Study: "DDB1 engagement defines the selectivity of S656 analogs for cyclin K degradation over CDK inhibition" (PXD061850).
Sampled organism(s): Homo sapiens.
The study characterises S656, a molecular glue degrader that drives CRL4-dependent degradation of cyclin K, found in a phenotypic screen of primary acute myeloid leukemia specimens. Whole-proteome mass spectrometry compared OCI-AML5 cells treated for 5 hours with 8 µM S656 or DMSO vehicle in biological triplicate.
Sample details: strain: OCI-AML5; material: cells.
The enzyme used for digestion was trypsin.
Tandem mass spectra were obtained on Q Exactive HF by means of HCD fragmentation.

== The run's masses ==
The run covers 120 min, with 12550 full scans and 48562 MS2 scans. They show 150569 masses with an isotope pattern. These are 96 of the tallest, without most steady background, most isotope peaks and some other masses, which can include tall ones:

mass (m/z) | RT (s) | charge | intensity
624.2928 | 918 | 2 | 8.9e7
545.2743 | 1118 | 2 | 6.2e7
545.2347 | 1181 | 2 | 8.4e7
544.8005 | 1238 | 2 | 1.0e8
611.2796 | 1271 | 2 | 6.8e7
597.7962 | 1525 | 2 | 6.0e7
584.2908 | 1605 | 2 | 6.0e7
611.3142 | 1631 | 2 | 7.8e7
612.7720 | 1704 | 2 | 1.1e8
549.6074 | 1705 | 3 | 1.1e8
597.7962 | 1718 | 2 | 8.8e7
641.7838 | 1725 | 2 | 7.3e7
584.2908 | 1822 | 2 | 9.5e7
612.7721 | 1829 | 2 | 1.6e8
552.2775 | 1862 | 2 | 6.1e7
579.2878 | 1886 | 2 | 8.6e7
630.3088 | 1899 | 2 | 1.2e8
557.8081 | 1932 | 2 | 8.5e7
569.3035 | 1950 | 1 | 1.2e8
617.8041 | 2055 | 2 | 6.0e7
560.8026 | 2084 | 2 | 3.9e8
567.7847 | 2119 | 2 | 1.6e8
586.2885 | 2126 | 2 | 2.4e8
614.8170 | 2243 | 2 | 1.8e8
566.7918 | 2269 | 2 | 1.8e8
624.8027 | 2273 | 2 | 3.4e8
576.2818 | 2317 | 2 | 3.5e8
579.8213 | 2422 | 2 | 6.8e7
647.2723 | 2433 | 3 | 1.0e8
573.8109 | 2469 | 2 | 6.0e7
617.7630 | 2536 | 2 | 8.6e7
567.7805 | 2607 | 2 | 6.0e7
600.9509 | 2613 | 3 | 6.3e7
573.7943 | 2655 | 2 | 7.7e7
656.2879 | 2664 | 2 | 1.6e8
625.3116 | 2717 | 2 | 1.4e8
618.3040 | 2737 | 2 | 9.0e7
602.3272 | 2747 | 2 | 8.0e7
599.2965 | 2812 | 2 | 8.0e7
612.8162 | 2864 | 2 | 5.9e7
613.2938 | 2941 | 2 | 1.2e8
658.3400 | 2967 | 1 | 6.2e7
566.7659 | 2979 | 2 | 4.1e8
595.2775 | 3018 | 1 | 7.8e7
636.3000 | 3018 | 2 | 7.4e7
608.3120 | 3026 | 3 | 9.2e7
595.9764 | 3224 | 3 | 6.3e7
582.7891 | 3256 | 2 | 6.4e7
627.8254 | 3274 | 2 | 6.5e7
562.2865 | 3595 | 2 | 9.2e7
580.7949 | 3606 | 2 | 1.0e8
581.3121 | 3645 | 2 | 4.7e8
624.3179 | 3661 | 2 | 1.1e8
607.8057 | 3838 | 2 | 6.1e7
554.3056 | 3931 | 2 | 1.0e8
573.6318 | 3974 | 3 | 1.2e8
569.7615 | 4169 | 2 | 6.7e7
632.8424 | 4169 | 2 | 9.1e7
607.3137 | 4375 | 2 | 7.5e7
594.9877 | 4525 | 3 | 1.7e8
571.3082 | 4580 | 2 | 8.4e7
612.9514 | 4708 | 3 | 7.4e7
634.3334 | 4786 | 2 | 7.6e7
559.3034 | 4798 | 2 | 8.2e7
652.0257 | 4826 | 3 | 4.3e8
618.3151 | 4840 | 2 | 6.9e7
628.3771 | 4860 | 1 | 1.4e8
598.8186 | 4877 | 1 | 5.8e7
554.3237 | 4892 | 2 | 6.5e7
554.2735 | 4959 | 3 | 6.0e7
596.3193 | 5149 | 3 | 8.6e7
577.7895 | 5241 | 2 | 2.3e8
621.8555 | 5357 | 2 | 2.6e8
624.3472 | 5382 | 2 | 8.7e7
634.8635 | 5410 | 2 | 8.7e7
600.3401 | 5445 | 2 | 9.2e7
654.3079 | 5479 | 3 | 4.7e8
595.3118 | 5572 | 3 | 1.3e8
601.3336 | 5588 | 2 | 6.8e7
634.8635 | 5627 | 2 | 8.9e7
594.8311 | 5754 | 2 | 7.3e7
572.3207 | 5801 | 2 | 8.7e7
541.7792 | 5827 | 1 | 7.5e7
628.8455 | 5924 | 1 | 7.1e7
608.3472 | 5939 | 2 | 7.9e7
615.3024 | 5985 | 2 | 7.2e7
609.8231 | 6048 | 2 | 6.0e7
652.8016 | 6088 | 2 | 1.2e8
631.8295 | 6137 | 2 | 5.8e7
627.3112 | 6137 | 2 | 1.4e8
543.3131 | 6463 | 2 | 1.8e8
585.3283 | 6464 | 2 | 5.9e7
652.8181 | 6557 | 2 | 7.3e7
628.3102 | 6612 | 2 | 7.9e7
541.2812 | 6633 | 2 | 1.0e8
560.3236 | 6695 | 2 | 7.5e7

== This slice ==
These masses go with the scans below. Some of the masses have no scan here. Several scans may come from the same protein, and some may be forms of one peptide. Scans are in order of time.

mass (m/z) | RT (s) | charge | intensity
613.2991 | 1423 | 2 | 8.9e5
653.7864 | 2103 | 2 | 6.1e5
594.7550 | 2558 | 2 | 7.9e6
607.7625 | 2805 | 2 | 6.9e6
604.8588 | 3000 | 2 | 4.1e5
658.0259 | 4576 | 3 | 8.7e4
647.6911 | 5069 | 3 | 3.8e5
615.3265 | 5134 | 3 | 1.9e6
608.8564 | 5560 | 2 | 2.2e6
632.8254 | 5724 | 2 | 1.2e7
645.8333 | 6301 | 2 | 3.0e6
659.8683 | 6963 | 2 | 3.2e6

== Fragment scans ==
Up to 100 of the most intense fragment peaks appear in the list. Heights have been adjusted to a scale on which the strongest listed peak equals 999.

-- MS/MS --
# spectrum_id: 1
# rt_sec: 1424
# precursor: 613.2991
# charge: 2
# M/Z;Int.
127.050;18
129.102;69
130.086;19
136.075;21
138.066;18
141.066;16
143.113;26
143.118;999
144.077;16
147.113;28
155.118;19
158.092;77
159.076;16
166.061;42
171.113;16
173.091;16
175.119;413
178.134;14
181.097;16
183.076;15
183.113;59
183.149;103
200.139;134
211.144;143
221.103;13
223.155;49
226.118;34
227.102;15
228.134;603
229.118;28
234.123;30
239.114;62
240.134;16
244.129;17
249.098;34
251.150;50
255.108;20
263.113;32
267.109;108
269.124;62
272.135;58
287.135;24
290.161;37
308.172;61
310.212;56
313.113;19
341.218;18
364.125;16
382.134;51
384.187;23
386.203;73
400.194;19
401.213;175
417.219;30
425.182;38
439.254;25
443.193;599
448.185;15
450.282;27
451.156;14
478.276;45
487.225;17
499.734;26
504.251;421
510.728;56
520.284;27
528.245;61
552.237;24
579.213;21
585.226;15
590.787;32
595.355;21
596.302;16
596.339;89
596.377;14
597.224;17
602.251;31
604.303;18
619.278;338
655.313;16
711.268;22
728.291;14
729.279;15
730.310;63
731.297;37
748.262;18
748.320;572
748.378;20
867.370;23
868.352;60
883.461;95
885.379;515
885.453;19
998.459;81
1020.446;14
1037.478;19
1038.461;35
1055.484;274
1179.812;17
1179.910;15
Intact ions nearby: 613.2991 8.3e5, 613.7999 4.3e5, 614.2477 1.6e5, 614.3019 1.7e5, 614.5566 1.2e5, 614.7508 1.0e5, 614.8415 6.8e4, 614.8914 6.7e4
Peak assignments: 143.118: a1; 158.092: y1-NH3; 171.113: b1; 175.119: y1; 200.139: a2; 223.155: internal IH-CO; 228.134: b2; 239.114: internal HE-CO; 249.098: internal HE-H2O; 251.150: internal IH; 267.109: internal HE; 272.135: y2-NH3; 308.172: internal GIH; 341.218: b3; 364.125: internal HED-H2O; 382.134: internal HED; 400.194: y3-NH3; 417.219: y3; 443.193: y7++; 450.282: a4; 478.276: b4; 487.225: y4-NH3; 499.734: y8++; 504.251: y4; 528.245: y9++; 602.251: y5-NH3; 619.278: y5; 730.310: y6-H2O; 731.297: y6-NH3; 748.320: y6; 867.370: y7-H2O; 868.352: y7-NH3; 885.379: y7; 998.459: y8; 1037.478: y9-H2O; 1038.461: y9-NH3; 1055.484: y9
Best candidate: [Carbamidomethyl]-LGIHEDSQNR
Conf.: probable
Protein: Heat shock protein HSP 90-alpha (HSP90AA1, P07900)

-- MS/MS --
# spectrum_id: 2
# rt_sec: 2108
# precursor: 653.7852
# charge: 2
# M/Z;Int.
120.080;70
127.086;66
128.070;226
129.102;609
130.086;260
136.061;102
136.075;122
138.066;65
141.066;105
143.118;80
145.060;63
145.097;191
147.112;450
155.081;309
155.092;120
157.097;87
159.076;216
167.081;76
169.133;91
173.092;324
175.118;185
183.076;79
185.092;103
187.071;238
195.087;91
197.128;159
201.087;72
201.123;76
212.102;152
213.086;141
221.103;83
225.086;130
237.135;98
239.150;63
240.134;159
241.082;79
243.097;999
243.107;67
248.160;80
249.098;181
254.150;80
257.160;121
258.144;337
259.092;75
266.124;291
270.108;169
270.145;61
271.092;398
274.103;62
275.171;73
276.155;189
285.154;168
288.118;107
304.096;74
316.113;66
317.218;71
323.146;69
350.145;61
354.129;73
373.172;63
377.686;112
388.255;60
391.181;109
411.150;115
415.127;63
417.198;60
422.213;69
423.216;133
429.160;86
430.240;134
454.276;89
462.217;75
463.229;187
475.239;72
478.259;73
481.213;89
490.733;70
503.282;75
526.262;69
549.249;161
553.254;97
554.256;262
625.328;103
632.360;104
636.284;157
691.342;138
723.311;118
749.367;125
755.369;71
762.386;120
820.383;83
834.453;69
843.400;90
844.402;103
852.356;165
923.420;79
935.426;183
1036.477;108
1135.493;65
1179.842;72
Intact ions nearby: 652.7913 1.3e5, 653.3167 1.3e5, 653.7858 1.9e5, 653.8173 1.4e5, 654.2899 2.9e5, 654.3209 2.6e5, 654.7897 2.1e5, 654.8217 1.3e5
Peak assignments: 129.102: y1-H2O; 130.086: y1-NH3; 147.112: y1; 243.097: a2; 258.144: y2-H2O; 270.108: internal ETG-H2O; 271.092: b2; 274.103: internal SAD; 276.155: y2; 288.118: internal ETG; 316.113: internal ADE; 354.129: b3-H2O; 373.172: y3-H2O; 391.181: y3; 411.150: b4-H2O; 417.198: internal ELSS; 429.160: b4; 462.217: y4; 549.249: y5; 636.284: y6; 749.367: y7; 935.426: y9; 1036.477: y10
Best candidate: [Delta:H(2)C(2)]-DETGELSSADEK
Conf.: probable
Protein: Regulator of nonsense transcripts 1 (UPF1, Q92900)

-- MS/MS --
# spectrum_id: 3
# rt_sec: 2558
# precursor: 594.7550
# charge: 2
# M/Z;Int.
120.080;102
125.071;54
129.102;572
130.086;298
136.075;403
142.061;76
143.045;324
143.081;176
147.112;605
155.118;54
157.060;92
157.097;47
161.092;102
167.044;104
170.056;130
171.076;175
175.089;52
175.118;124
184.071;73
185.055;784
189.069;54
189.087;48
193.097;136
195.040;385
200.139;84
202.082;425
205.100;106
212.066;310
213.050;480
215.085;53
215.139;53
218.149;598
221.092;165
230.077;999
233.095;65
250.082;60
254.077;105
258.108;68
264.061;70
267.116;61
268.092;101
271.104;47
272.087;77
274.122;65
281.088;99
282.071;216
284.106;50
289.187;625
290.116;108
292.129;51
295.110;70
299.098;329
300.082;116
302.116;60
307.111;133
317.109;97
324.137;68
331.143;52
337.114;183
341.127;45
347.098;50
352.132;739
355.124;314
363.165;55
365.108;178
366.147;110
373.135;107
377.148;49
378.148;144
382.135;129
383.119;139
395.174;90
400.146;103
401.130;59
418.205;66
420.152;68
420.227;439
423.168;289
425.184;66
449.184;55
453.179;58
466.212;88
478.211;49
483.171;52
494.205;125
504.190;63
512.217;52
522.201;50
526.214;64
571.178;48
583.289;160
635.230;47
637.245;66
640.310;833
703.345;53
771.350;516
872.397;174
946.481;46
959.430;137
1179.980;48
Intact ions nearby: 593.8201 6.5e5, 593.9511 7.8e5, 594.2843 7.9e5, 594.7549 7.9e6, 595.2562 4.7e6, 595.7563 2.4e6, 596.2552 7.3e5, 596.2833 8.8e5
Peak assignments: 129.102: y1-H2O; 130.086: y1-NH3; 136.075: Y immonium; 143.081: internal AA; 147.112: y1; 161.092: internal ST-CO; 171.076: internal ST-H2O; 189.069: internal MG; 189.087: internal ST; 193.097: internal GY-CO; 200.139: y2-H2O; 202.082: a2; 205.100: internal TM-CO; 212.066: b2-H2O; 213.050: b2-NH3; 215.085: internal TM-H2O; 218.149: y2; 221.092: internal GY; 230.077: b2; 233.095: internal TM; 267.116: internal YM-CO; 274.122: internal MAA; 289.187: y3; 290.116: internal TMG; 295.110: internal YM; 299.098: b3-H2O; 300.082: b3-NH3; 317.109: b3; 352.132: internal MGY; 366.147: internal YMA; 377.148: internal STMG; 400.146: b4-H2O; 401.130: b4-NH3; 420.227: y4; 423.168: internal GYMA; 453.179: internal TMGY; 483.171: internal MGYM; 583.289: y5; 640.310: y6; 771.350: y7; 872.397: y8; 959.430: y9
Best candidate: DNSTMGYMAAK
Conf.: confident
Protein: Heat shock protein HSP 90-alpha (HSP90AA1, P07900)

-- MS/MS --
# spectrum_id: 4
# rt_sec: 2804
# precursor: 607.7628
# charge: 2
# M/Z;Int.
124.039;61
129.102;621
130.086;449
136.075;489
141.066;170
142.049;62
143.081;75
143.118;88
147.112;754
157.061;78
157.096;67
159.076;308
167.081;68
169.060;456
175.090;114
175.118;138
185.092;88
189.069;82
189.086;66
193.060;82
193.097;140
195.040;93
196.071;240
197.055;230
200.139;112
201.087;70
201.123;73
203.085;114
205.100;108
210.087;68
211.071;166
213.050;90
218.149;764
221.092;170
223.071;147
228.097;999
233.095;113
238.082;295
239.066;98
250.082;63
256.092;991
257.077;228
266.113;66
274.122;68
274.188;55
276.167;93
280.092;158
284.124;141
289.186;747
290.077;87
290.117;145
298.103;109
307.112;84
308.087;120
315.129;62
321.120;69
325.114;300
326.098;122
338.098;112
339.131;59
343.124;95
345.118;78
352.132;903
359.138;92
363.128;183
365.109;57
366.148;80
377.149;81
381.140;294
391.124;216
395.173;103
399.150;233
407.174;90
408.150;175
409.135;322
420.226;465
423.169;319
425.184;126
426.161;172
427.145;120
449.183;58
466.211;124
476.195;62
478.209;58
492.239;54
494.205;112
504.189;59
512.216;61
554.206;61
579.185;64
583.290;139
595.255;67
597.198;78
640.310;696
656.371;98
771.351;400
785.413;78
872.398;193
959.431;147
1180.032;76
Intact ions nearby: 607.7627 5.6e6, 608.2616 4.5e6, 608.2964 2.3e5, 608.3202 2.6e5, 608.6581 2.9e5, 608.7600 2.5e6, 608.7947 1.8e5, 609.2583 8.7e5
Against scan 3, the neutral mass is about 26.02 Da heavier. Shared peaks include scan 3's y2, y3, y4, y5, y6, y7, y8 and y9. Moved by the same mass: scan 3's b2 to 256.092, b3 to 343.124.
Peak assignments: 129.102: y1-H2O; 130.086: y1-NH3; 136.075: Y immonium; 142.049: b1; 143.081: internal AA; 147.112: y1; 175.090: internal MA-CO; 189.069: internal MG; 189.086: internal ST; 193.097: internal GY-CO; 200.139: y2-H2O; 201.123: y2-NH3; 203.085: internal MA; 205.100: internal TM-CO; 218.149: y2; 221.092: internal GY; 228.097: a2; 233.095: internal TM; 238.082: b2-H2O; 239.066: b2-NH3; 256.092: b2; 274.122: internal MAA; 289.186: y3; 290.117: internal TMG; 315.129: a3; 325.114: b3-H2O; 326.098: b3-NH3; 343.124: b3; 352.132: internal MGY; 366.148: internal YMA; 377.149: internal STMG; 420.226: y4; 423.169: internal GYMA; 426.161: b4-H2O; 427.145: b4-NH3; 583.290: y5; 640.310: y6; 771.351: y7; 872.398: y8; 959.431: y9
Best candidate: [Delta:H(2)C(2)]-DNSTMGYMAAK
Conf.: probable
Protein: Heat shock protein HSP 90-alpha (HSP90AA1, P07900)

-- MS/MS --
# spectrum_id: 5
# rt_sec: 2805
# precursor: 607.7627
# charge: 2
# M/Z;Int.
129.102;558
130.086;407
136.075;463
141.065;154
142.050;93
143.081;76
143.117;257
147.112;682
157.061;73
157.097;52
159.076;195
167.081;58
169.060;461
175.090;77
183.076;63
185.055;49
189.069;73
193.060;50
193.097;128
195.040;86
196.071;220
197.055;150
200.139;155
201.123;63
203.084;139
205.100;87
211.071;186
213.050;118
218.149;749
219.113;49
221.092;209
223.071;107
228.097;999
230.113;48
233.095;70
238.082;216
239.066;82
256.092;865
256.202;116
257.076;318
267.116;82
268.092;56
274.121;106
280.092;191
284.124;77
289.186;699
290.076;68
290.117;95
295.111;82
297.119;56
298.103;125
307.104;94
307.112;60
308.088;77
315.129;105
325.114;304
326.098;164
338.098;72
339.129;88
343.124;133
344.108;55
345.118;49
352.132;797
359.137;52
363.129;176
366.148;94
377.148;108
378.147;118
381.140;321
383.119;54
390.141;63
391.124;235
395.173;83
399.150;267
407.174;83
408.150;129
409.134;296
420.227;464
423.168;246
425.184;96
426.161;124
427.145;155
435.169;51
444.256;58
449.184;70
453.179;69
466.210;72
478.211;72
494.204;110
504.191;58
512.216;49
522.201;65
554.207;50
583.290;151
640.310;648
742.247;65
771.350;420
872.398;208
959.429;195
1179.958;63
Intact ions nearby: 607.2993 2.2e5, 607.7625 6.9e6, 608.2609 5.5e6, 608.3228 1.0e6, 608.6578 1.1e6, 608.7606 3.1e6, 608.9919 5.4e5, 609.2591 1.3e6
The same precursor as scan 4 and at about the same time. The peaks in common include scan 4's y2, y3, y4, y5, y6, y7, y8 and y9.
Peak assignments: 129.102: y1-H2O; 130.086: y1-NH3; 136.075: Y immonium; 142.050: b1; 143.081: internal AA; 147.112: y1; 175.090: internal MA-CO; 189.069: internal MG; 193.097: internal GY-CO; 200.139: y2-H2O; 201.123: y2-NH3; 203.084: internal MA; 205.100: internal TM-CO; 218.149: y2; 221.092: internal GY; 228.097: a2; 233.095: internal TM; 238.082: b2-H2O; 239.066: b2-NH3; 256.092: b2; 267.116: internal YM-CO; 274.121: internal MAA; 289.186: y3; 290.117: internal TMG; 295.111: internal YM; 315.129: a3; 325.114: b3-H2O; 326.098: b3-NH3; 343.124: b3; 352.132: internal MGY; 366.148: internal YMA; 377.148: internal STMG; 420.227: y4; 423.168: internal GYMA; 426.161: b4-H2O; 427.145: b4-NH3; 453.179: internal TMGY; 583.290: y5; 640.310: y6; 771.350: y7; 872.398: y8; 959.429: y9
Best candidate: [Delta:H(2)C(2)]-DNSTMGYMAAK
Conf.: probable
Protein: Heat shock protein HSP 90-alpha (HSP90AA1, P07900)

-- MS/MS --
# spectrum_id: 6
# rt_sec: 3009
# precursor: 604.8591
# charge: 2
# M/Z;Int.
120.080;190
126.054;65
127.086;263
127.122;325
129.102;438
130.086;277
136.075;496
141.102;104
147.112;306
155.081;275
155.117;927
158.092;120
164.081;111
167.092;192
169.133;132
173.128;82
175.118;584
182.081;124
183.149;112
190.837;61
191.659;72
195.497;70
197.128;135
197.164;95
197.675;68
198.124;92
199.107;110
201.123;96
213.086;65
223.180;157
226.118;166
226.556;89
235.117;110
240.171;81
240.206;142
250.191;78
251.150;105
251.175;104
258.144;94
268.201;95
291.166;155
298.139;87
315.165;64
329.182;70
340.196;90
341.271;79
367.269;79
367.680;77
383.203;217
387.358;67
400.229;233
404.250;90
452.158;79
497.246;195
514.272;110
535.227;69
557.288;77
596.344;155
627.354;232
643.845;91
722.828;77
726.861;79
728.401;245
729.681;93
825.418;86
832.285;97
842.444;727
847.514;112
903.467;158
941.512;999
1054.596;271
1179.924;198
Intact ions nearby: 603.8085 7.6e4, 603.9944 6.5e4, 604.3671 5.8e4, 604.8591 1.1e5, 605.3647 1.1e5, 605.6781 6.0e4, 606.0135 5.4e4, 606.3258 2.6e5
Peak assignments: 127.086: internal PG-CO; 127.122: a1; 155.081: internal PG; 155.117: b1; 158.092: y1-NH3; 175.118: y1; 226.118: internal PGA; 240.206: a2; 250.191: b2-H2O; 251.175: b2-NH3; 268.201: b2; 315.165: internal VNT; 329.182: internal NTI; 367.269: b3; 383.203: y4-NH3; 400.229: y4; 497.246: y5-NH3; 514.272: y5; 596.344: parent-NH3++; 627.354: y6; 728.401: y7; 825.418: y8-NH3; 842.444: y8; 941.512: y9; 1054.596: y10
Best candidate: [Delta:H(2)C(2)]-KLVNTINPGAR
Conf.: probable
Protein: Regulator of nonsense transcripts 1 (UPF1, Q92900)

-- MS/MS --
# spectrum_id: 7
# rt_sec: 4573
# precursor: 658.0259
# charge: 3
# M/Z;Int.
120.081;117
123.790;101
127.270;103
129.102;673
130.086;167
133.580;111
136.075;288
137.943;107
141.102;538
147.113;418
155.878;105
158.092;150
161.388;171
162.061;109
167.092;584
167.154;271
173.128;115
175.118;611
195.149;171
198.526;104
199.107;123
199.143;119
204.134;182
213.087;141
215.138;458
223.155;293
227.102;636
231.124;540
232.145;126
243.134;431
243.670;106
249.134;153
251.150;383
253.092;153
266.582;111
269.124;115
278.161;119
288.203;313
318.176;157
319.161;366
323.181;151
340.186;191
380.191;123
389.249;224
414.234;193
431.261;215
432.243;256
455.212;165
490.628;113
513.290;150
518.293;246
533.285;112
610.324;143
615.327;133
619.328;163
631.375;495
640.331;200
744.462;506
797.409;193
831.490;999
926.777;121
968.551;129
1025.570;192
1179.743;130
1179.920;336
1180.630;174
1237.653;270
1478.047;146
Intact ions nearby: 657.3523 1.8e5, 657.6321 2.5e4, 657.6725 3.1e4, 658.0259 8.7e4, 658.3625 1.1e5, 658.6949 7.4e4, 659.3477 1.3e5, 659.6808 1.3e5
Peak assignments: 158.092: y1-NH3; 175.118: y1; 249.134: b2-NH3; 288.203: y2; 380.191: internal HLE; 389.249: y3; 513.290: y8++; 518.293: y4; 610.324: y10-H2O++; 615.327: y15+++; 619.328: y10++; 631.375: y5; 744.462: y6; 797.409: y13++; 831.490: y7; 1025.570: y8; 1237.653: y10
Best candidate: KHLEINPDH[Carbamidomethyl]SIIETLR
Conf.: probable
Protein: Heat shock protein HSP 90-alpha (HSP90AA1, P07900)

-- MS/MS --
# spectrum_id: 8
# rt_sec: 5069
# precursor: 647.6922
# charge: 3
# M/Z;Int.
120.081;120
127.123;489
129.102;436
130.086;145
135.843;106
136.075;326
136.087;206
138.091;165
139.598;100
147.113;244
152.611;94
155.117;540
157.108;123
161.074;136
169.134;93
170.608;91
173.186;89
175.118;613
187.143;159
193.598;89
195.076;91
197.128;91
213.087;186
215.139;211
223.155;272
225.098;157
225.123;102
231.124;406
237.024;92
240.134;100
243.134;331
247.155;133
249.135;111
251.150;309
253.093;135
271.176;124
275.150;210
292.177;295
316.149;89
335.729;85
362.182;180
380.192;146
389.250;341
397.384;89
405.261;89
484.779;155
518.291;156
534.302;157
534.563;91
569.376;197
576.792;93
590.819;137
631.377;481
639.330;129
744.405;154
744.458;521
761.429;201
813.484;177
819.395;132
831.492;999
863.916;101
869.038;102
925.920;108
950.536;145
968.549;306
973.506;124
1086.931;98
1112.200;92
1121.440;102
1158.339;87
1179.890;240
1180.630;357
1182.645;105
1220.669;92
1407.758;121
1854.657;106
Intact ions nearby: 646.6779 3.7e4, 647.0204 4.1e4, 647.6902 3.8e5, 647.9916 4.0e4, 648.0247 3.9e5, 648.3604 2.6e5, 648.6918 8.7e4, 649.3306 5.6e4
Against scan 7, this peptide measures about 31.00 Da lighter. Shared peaks include scan 7's y1, y3, y4, y5, y6 and y7.
Peak assignments: 127.123: a1; 155.117: b1; 157.108: y1-H2O; 175.118: y1; 187.143: internal TL-CO; 197.128: internal TL-H2O; 213.087: internal PD; 215.139: internal TL; 223.155: internal HL-CO; 225.098: internal HS; 225.123: internal LE-H2O; 243.134: internal LE; 251.150: internal HL; 253.093: internal DH; 271.176: y2-NH3; 275.150: b2-NH3; 292.177: b2; 362.182: internal HLE-H2O; 380.192: internal HLE; 389.250: y3; 405.261: b3; 484.779: y8++; 518.291: y4; 534.302: b4; 590.819: y10++; 631.377: y5; 639.330: y11-NH3++; 744.405: b6-NH3; 744.458: y6; 761.429: b6; 813.484: y7-H2O; 831.492: y7; 950.536: y8-H2O; 968.549: y8; 973.506: b8; 1180.630: y10; 1407.758: y12
Best candidate: [Delta:H(2)C(2)]-KHLEINPDHSIIETLR
Conf.: probable
Protein: Heat shock protein HSP 90-alpha (HSP90AA1, P07900)

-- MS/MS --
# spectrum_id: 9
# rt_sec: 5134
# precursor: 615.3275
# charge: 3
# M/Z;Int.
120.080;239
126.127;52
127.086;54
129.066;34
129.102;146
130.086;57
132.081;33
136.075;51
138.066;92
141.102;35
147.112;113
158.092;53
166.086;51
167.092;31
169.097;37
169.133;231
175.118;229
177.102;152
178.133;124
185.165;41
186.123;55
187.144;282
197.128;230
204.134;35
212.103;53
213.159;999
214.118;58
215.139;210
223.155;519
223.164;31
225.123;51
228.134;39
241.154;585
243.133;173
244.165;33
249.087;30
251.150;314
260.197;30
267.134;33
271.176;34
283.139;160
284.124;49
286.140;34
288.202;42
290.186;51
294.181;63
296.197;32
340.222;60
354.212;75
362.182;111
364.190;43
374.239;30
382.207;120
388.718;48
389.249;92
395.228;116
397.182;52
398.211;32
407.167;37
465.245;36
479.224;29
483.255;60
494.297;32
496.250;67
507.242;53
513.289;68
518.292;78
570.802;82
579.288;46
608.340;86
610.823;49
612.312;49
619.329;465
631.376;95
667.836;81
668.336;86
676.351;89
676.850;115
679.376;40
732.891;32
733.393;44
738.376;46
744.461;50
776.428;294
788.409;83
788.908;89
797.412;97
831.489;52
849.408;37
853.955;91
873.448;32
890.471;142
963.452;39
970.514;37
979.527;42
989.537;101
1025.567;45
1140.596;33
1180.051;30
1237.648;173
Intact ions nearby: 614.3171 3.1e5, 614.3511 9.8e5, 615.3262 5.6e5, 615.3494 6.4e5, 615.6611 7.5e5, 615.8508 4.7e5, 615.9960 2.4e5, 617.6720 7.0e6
Relative to scan 7, the neutral mass is about 128.10 Da lighter. The peaks in common include scan 7's y5, y6, y7, y8, y8++, y10, y10++ and y13++.
Peak assignments: 158.092: y1-NH3; 175.118: y1; 186.123: y3-H2O++; 223.155: a2; 251.150: b2; 271.176: y2-NH3; 288.202: y2; 362.182: b3-H2O; 389.249: y3; 407.167: internal PDH[Carbamidomethyl]; 507.242: b8++; 513.289: y8++; 518.292: y4; 570.802: y9++; 619.329: y10++; 631.376: y5; 667.836: y11-NH3++; 668.336: y11-NH3++ isotope; 676.351: y11++; 676.850: y11++ isotope; 732.891: y12++; 733.393: y12++ isotope; 744.461: y6; 788.409: y13-H2O++; 788.908: y13-H2O++ isotope; 797.412: y13++; 831.489: y7; 853.955: y14++; 1025.567: y8; 1140.596: y9; 1237.648: y10
Best candidate: HLEINPDH[Carbamidomethyl]SIIETLR
Conf.: probable
Protein: Heat shock protein HSP 90-alpha (HSP90AA1, P07900)

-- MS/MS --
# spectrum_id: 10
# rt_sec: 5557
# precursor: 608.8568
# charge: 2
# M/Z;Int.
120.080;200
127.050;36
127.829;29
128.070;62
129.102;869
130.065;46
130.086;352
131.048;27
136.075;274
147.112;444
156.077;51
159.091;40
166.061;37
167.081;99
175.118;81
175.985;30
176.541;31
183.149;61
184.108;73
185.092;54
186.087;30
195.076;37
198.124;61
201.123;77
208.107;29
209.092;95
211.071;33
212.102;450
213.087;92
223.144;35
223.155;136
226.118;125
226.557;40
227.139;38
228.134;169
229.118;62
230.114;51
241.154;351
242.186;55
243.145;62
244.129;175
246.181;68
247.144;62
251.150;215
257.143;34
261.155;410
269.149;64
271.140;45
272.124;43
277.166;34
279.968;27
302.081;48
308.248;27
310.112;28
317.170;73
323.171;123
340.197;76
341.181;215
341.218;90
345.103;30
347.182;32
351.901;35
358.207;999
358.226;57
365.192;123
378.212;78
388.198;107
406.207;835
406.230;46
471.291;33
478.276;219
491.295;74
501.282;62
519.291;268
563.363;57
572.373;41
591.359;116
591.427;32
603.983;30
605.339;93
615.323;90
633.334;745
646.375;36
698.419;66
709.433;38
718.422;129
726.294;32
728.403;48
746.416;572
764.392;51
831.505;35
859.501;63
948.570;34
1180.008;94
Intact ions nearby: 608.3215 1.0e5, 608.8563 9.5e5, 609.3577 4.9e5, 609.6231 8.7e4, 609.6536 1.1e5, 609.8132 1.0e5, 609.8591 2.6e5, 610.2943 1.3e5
Peak assignments: 128.070: a1; 129.102: y1-H2O; 130.086: y1-NH3; 147.112: y1; 184.108: internal PN-CO; 212.102: internal PN; 223.155: internal LH-CO; 228.134: internal IN; 241.154: a2; 243.145: y2-H2O; 244.129: y2-NH3; 251.150: internal LH; 261.155: y2; 269.149: b2; 317.170: b5++; 340.197: y3-H2O; 341.181: y3-NH3; 341.218: internal INL; 358.207: y3; 365.192: internal HIN; 378.212: a3; 388.198: b3-H2O; 406.207: b3; 471.291: y4; 478.276: internal LHIN; 491.295: a4; 501.282: b4-H2O; 519.291: b4; 605.339: a5; 615.323: b5-H2O; 633.334: b5; 698.419: y6; 718.422: a6; 728.403: b6-H2O; 746.416: b6; 831.505: a7; 859.501: b7
Best candidate: [Delta:H(2)C(2)]-ELHINLIPNK
Conf.: probable
Protein: Heat shock protein HSP 90-alpha (HSP90AA1, P07900) (or a close relative)

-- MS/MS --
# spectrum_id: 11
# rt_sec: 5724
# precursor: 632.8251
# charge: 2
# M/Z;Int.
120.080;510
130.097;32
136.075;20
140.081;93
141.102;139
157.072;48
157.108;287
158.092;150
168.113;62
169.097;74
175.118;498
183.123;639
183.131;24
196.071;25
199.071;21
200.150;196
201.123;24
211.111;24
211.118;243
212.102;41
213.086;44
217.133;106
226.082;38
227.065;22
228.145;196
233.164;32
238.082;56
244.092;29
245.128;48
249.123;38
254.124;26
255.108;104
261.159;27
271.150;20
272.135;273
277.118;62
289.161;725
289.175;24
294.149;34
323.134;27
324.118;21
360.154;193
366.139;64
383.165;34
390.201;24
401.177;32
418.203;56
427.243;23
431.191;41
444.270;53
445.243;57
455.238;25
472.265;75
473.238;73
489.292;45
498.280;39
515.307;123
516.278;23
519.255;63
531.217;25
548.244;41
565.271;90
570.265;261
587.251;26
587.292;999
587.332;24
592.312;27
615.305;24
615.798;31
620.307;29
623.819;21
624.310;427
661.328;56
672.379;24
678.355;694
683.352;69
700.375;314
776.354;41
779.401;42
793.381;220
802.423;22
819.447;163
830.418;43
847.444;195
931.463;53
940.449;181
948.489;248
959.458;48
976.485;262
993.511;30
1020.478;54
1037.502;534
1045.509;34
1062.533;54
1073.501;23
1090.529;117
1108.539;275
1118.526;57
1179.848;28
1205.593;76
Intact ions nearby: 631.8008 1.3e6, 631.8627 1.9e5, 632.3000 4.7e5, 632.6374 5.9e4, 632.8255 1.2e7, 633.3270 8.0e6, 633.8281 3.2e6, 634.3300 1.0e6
Peak assignments: 120.080: F immonium; 141.102: internal AP-CO; 157.108: y1-H2O; 158.092: y1-NH3; 169.097: internal AP; 175.118: y1; 200.150: a2; 211.118: b2-NH3; 217.133: internal PF-CO; 226.082: internal EN-H2O; 228.145: b2; 233.164: internal LF-CO; 244.092: internal EN; 245.128: internal PF; 249.123: internal FE-CO; 261.159: internal LF; 271.150: y2-H2O; 272.135: y2-NH3; 277.118: internal FE; 289.161: y2; 294.149: b5++; 360.154: internal PFD; 390.201: internal LFE; 401.177: y3-NH3; 418.203: y3; 431.191: internal APFD; 444.270: a4; 455.238: b4-NH3; 472.265: b4; 473.238: internal PFDL; 519.255: y8++; 548.244: y4-NH3; 565.271: y4; 570.265: b5-NH3; 587.292: b5; 620.307: internal PFDLF; 623.819: parent-H2O++; 624.310: parent-NH3++; 661.328: y5-NH3; 672.379: a6; 678.355: y5; 683.352: b6-NH3; 700.375: b6; 776.354: y6-NH3; 793.381: y6; 819.447: a7; 830.418: b7-NH3; 847.444: b7; 940.449: y7; 948.489: a8; 959.458: b8-NH3; 976.485: b8; 1020.478: y8-NH3; 1037.502: y8; 1062.533: a9; 1073.501: b9-NH3; 1090.529: b9; 1108.539: y9
Best candidate: RAPFDLFENR
Conf.: confident
Protein: Heat shock protein HSP 90-alpha (HSP90AA1, P07900)

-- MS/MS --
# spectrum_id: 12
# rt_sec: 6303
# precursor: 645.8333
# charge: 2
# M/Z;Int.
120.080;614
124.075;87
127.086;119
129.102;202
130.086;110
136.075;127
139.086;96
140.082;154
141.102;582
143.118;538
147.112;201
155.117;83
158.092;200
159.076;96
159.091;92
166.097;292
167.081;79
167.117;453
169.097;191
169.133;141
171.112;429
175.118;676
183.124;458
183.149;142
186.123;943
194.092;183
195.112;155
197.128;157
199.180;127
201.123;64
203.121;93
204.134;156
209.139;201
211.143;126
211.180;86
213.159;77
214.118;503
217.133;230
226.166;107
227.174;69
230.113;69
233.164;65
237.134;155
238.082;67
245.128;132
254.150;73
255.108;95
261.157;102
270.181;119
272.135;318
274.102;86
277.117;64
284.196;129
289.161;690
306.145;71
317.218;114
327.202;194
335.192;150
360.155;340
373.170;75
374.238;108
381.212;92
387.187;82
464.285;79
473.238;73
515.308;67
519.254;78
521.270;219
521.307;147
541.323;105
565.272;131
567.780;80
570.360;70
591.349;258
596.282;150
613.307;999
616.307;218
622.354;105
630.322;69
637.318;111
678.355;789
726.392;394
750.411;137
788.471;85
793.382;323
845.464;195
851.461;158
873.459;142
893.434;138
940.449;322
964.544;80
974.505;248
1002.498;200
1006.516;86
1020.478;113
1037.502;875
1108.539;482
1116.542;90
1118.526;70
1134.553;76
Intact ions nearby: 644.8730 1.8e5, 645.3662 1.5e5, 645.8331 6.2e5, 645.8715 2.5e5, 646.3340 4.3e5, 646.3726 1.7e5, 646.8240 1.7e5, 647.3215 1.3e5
Relative to scan 11, the neutral mass is about 26.02 Da heavier. Recurring here: that scan's y2, y4, y5, y6, y7, y8, y8++ and y9. Moved by the same mass: that scan's b5 to 613.307, b6 to 726.392, b7 to 873.459, b8 to 1002.498, b9 to 1116.542.
Peak assignments: 120.080: F immonium; 141.102: internal AP-CO; 158.092: y1-NH3; 169.097: internal AP; 175.118: y1; 183.124: b1; 217.133: internal PF-CO; 226.166: a2; 233.164: internal LF-CO; 237.134: b2-NH3; 245.128: internal PF; 261.157: internal LF; 272.135: y2-NH3; 277.117: internal FE; 289.161: y2; 360.155: internal PFD; 473.238: internal PFDL; 519.254: y8++; 565.272: y4; 596.282: b5-NH3; 613.307: b5; 637.318: parent-NH3++; 678.355: y5; 726.392: b6; 793.382: y6; 845.464: a7; 873.459: b7; 940.449: y7; 974.505: a8; 1002.498: b8; 1020.478: y8-NH3; 1037.502: y8; 1108.539: y9; 1116.542: b9
Best candidate: [Delta:H(2)C(2)]-RAPFDLFENR
Conf.: probable
Protein: Heat shock protein HSP 90-alpha (HSP90AA1, P07900)

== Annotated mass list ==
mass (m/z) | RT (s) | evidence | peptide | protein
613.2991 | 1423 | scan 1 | [Carbamidomethyl]-LGIHEDSQNR | HSP90AA1
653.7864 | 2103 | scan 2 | [Delta:H(2)C(2)]-DETGELSSADEK | UPF1
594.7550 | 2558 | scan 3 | DNSTMGYMAAK | HSP90AA1
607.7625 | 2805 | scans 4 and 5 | [Delta:H(2)C(2)]-DNSTMGYMAAK | HSP90AA1
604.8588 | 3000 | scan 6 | [Delta:H(2)C(2)]-KLVNTINPGAR | UPF1
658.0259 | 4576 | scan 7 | KHLEINPDH[Carbamidomethyl]SIIETLR | HSP90AA1
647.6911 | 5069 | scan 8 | [Delta:H(2)C(2)]-KHLEINPDHSIIETLR | HSP90AA1
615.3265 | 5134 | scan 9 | HLEINPDH[Carbamidomethyl]SIIETLR | HSP90AA1
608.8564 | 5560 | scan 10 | [Delta:H(2)C(2)]-ELHINLIPNK | HSP90AA1 (or a close relative)
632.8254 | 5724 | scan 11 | RAPFDLFENR | HSP90AA1
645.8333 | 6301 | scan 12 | [Delta:H(2)C(2)]-RAPFDLFENR | HSP90AA1
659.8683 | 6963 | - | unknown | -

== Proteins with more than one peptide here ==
- Scans 1, 3, 4, 5, 7, 8, 9, 10, 11 and 12: 6 peptides of Heat shock protein HSP 90-alpha (HSP90AA1, P07900). These scans cover residues 75-84, 346-355, 447-456 and 621-647 of its 732 residues. 1 of the peptides could also come from a close relative.
- Scans 2 and 6: 2 peptides of Regulator of nonsense transcripts 1 (UPF1, Q92900). These scans cover residues 593-604 and 929-939 of its 1129 residues.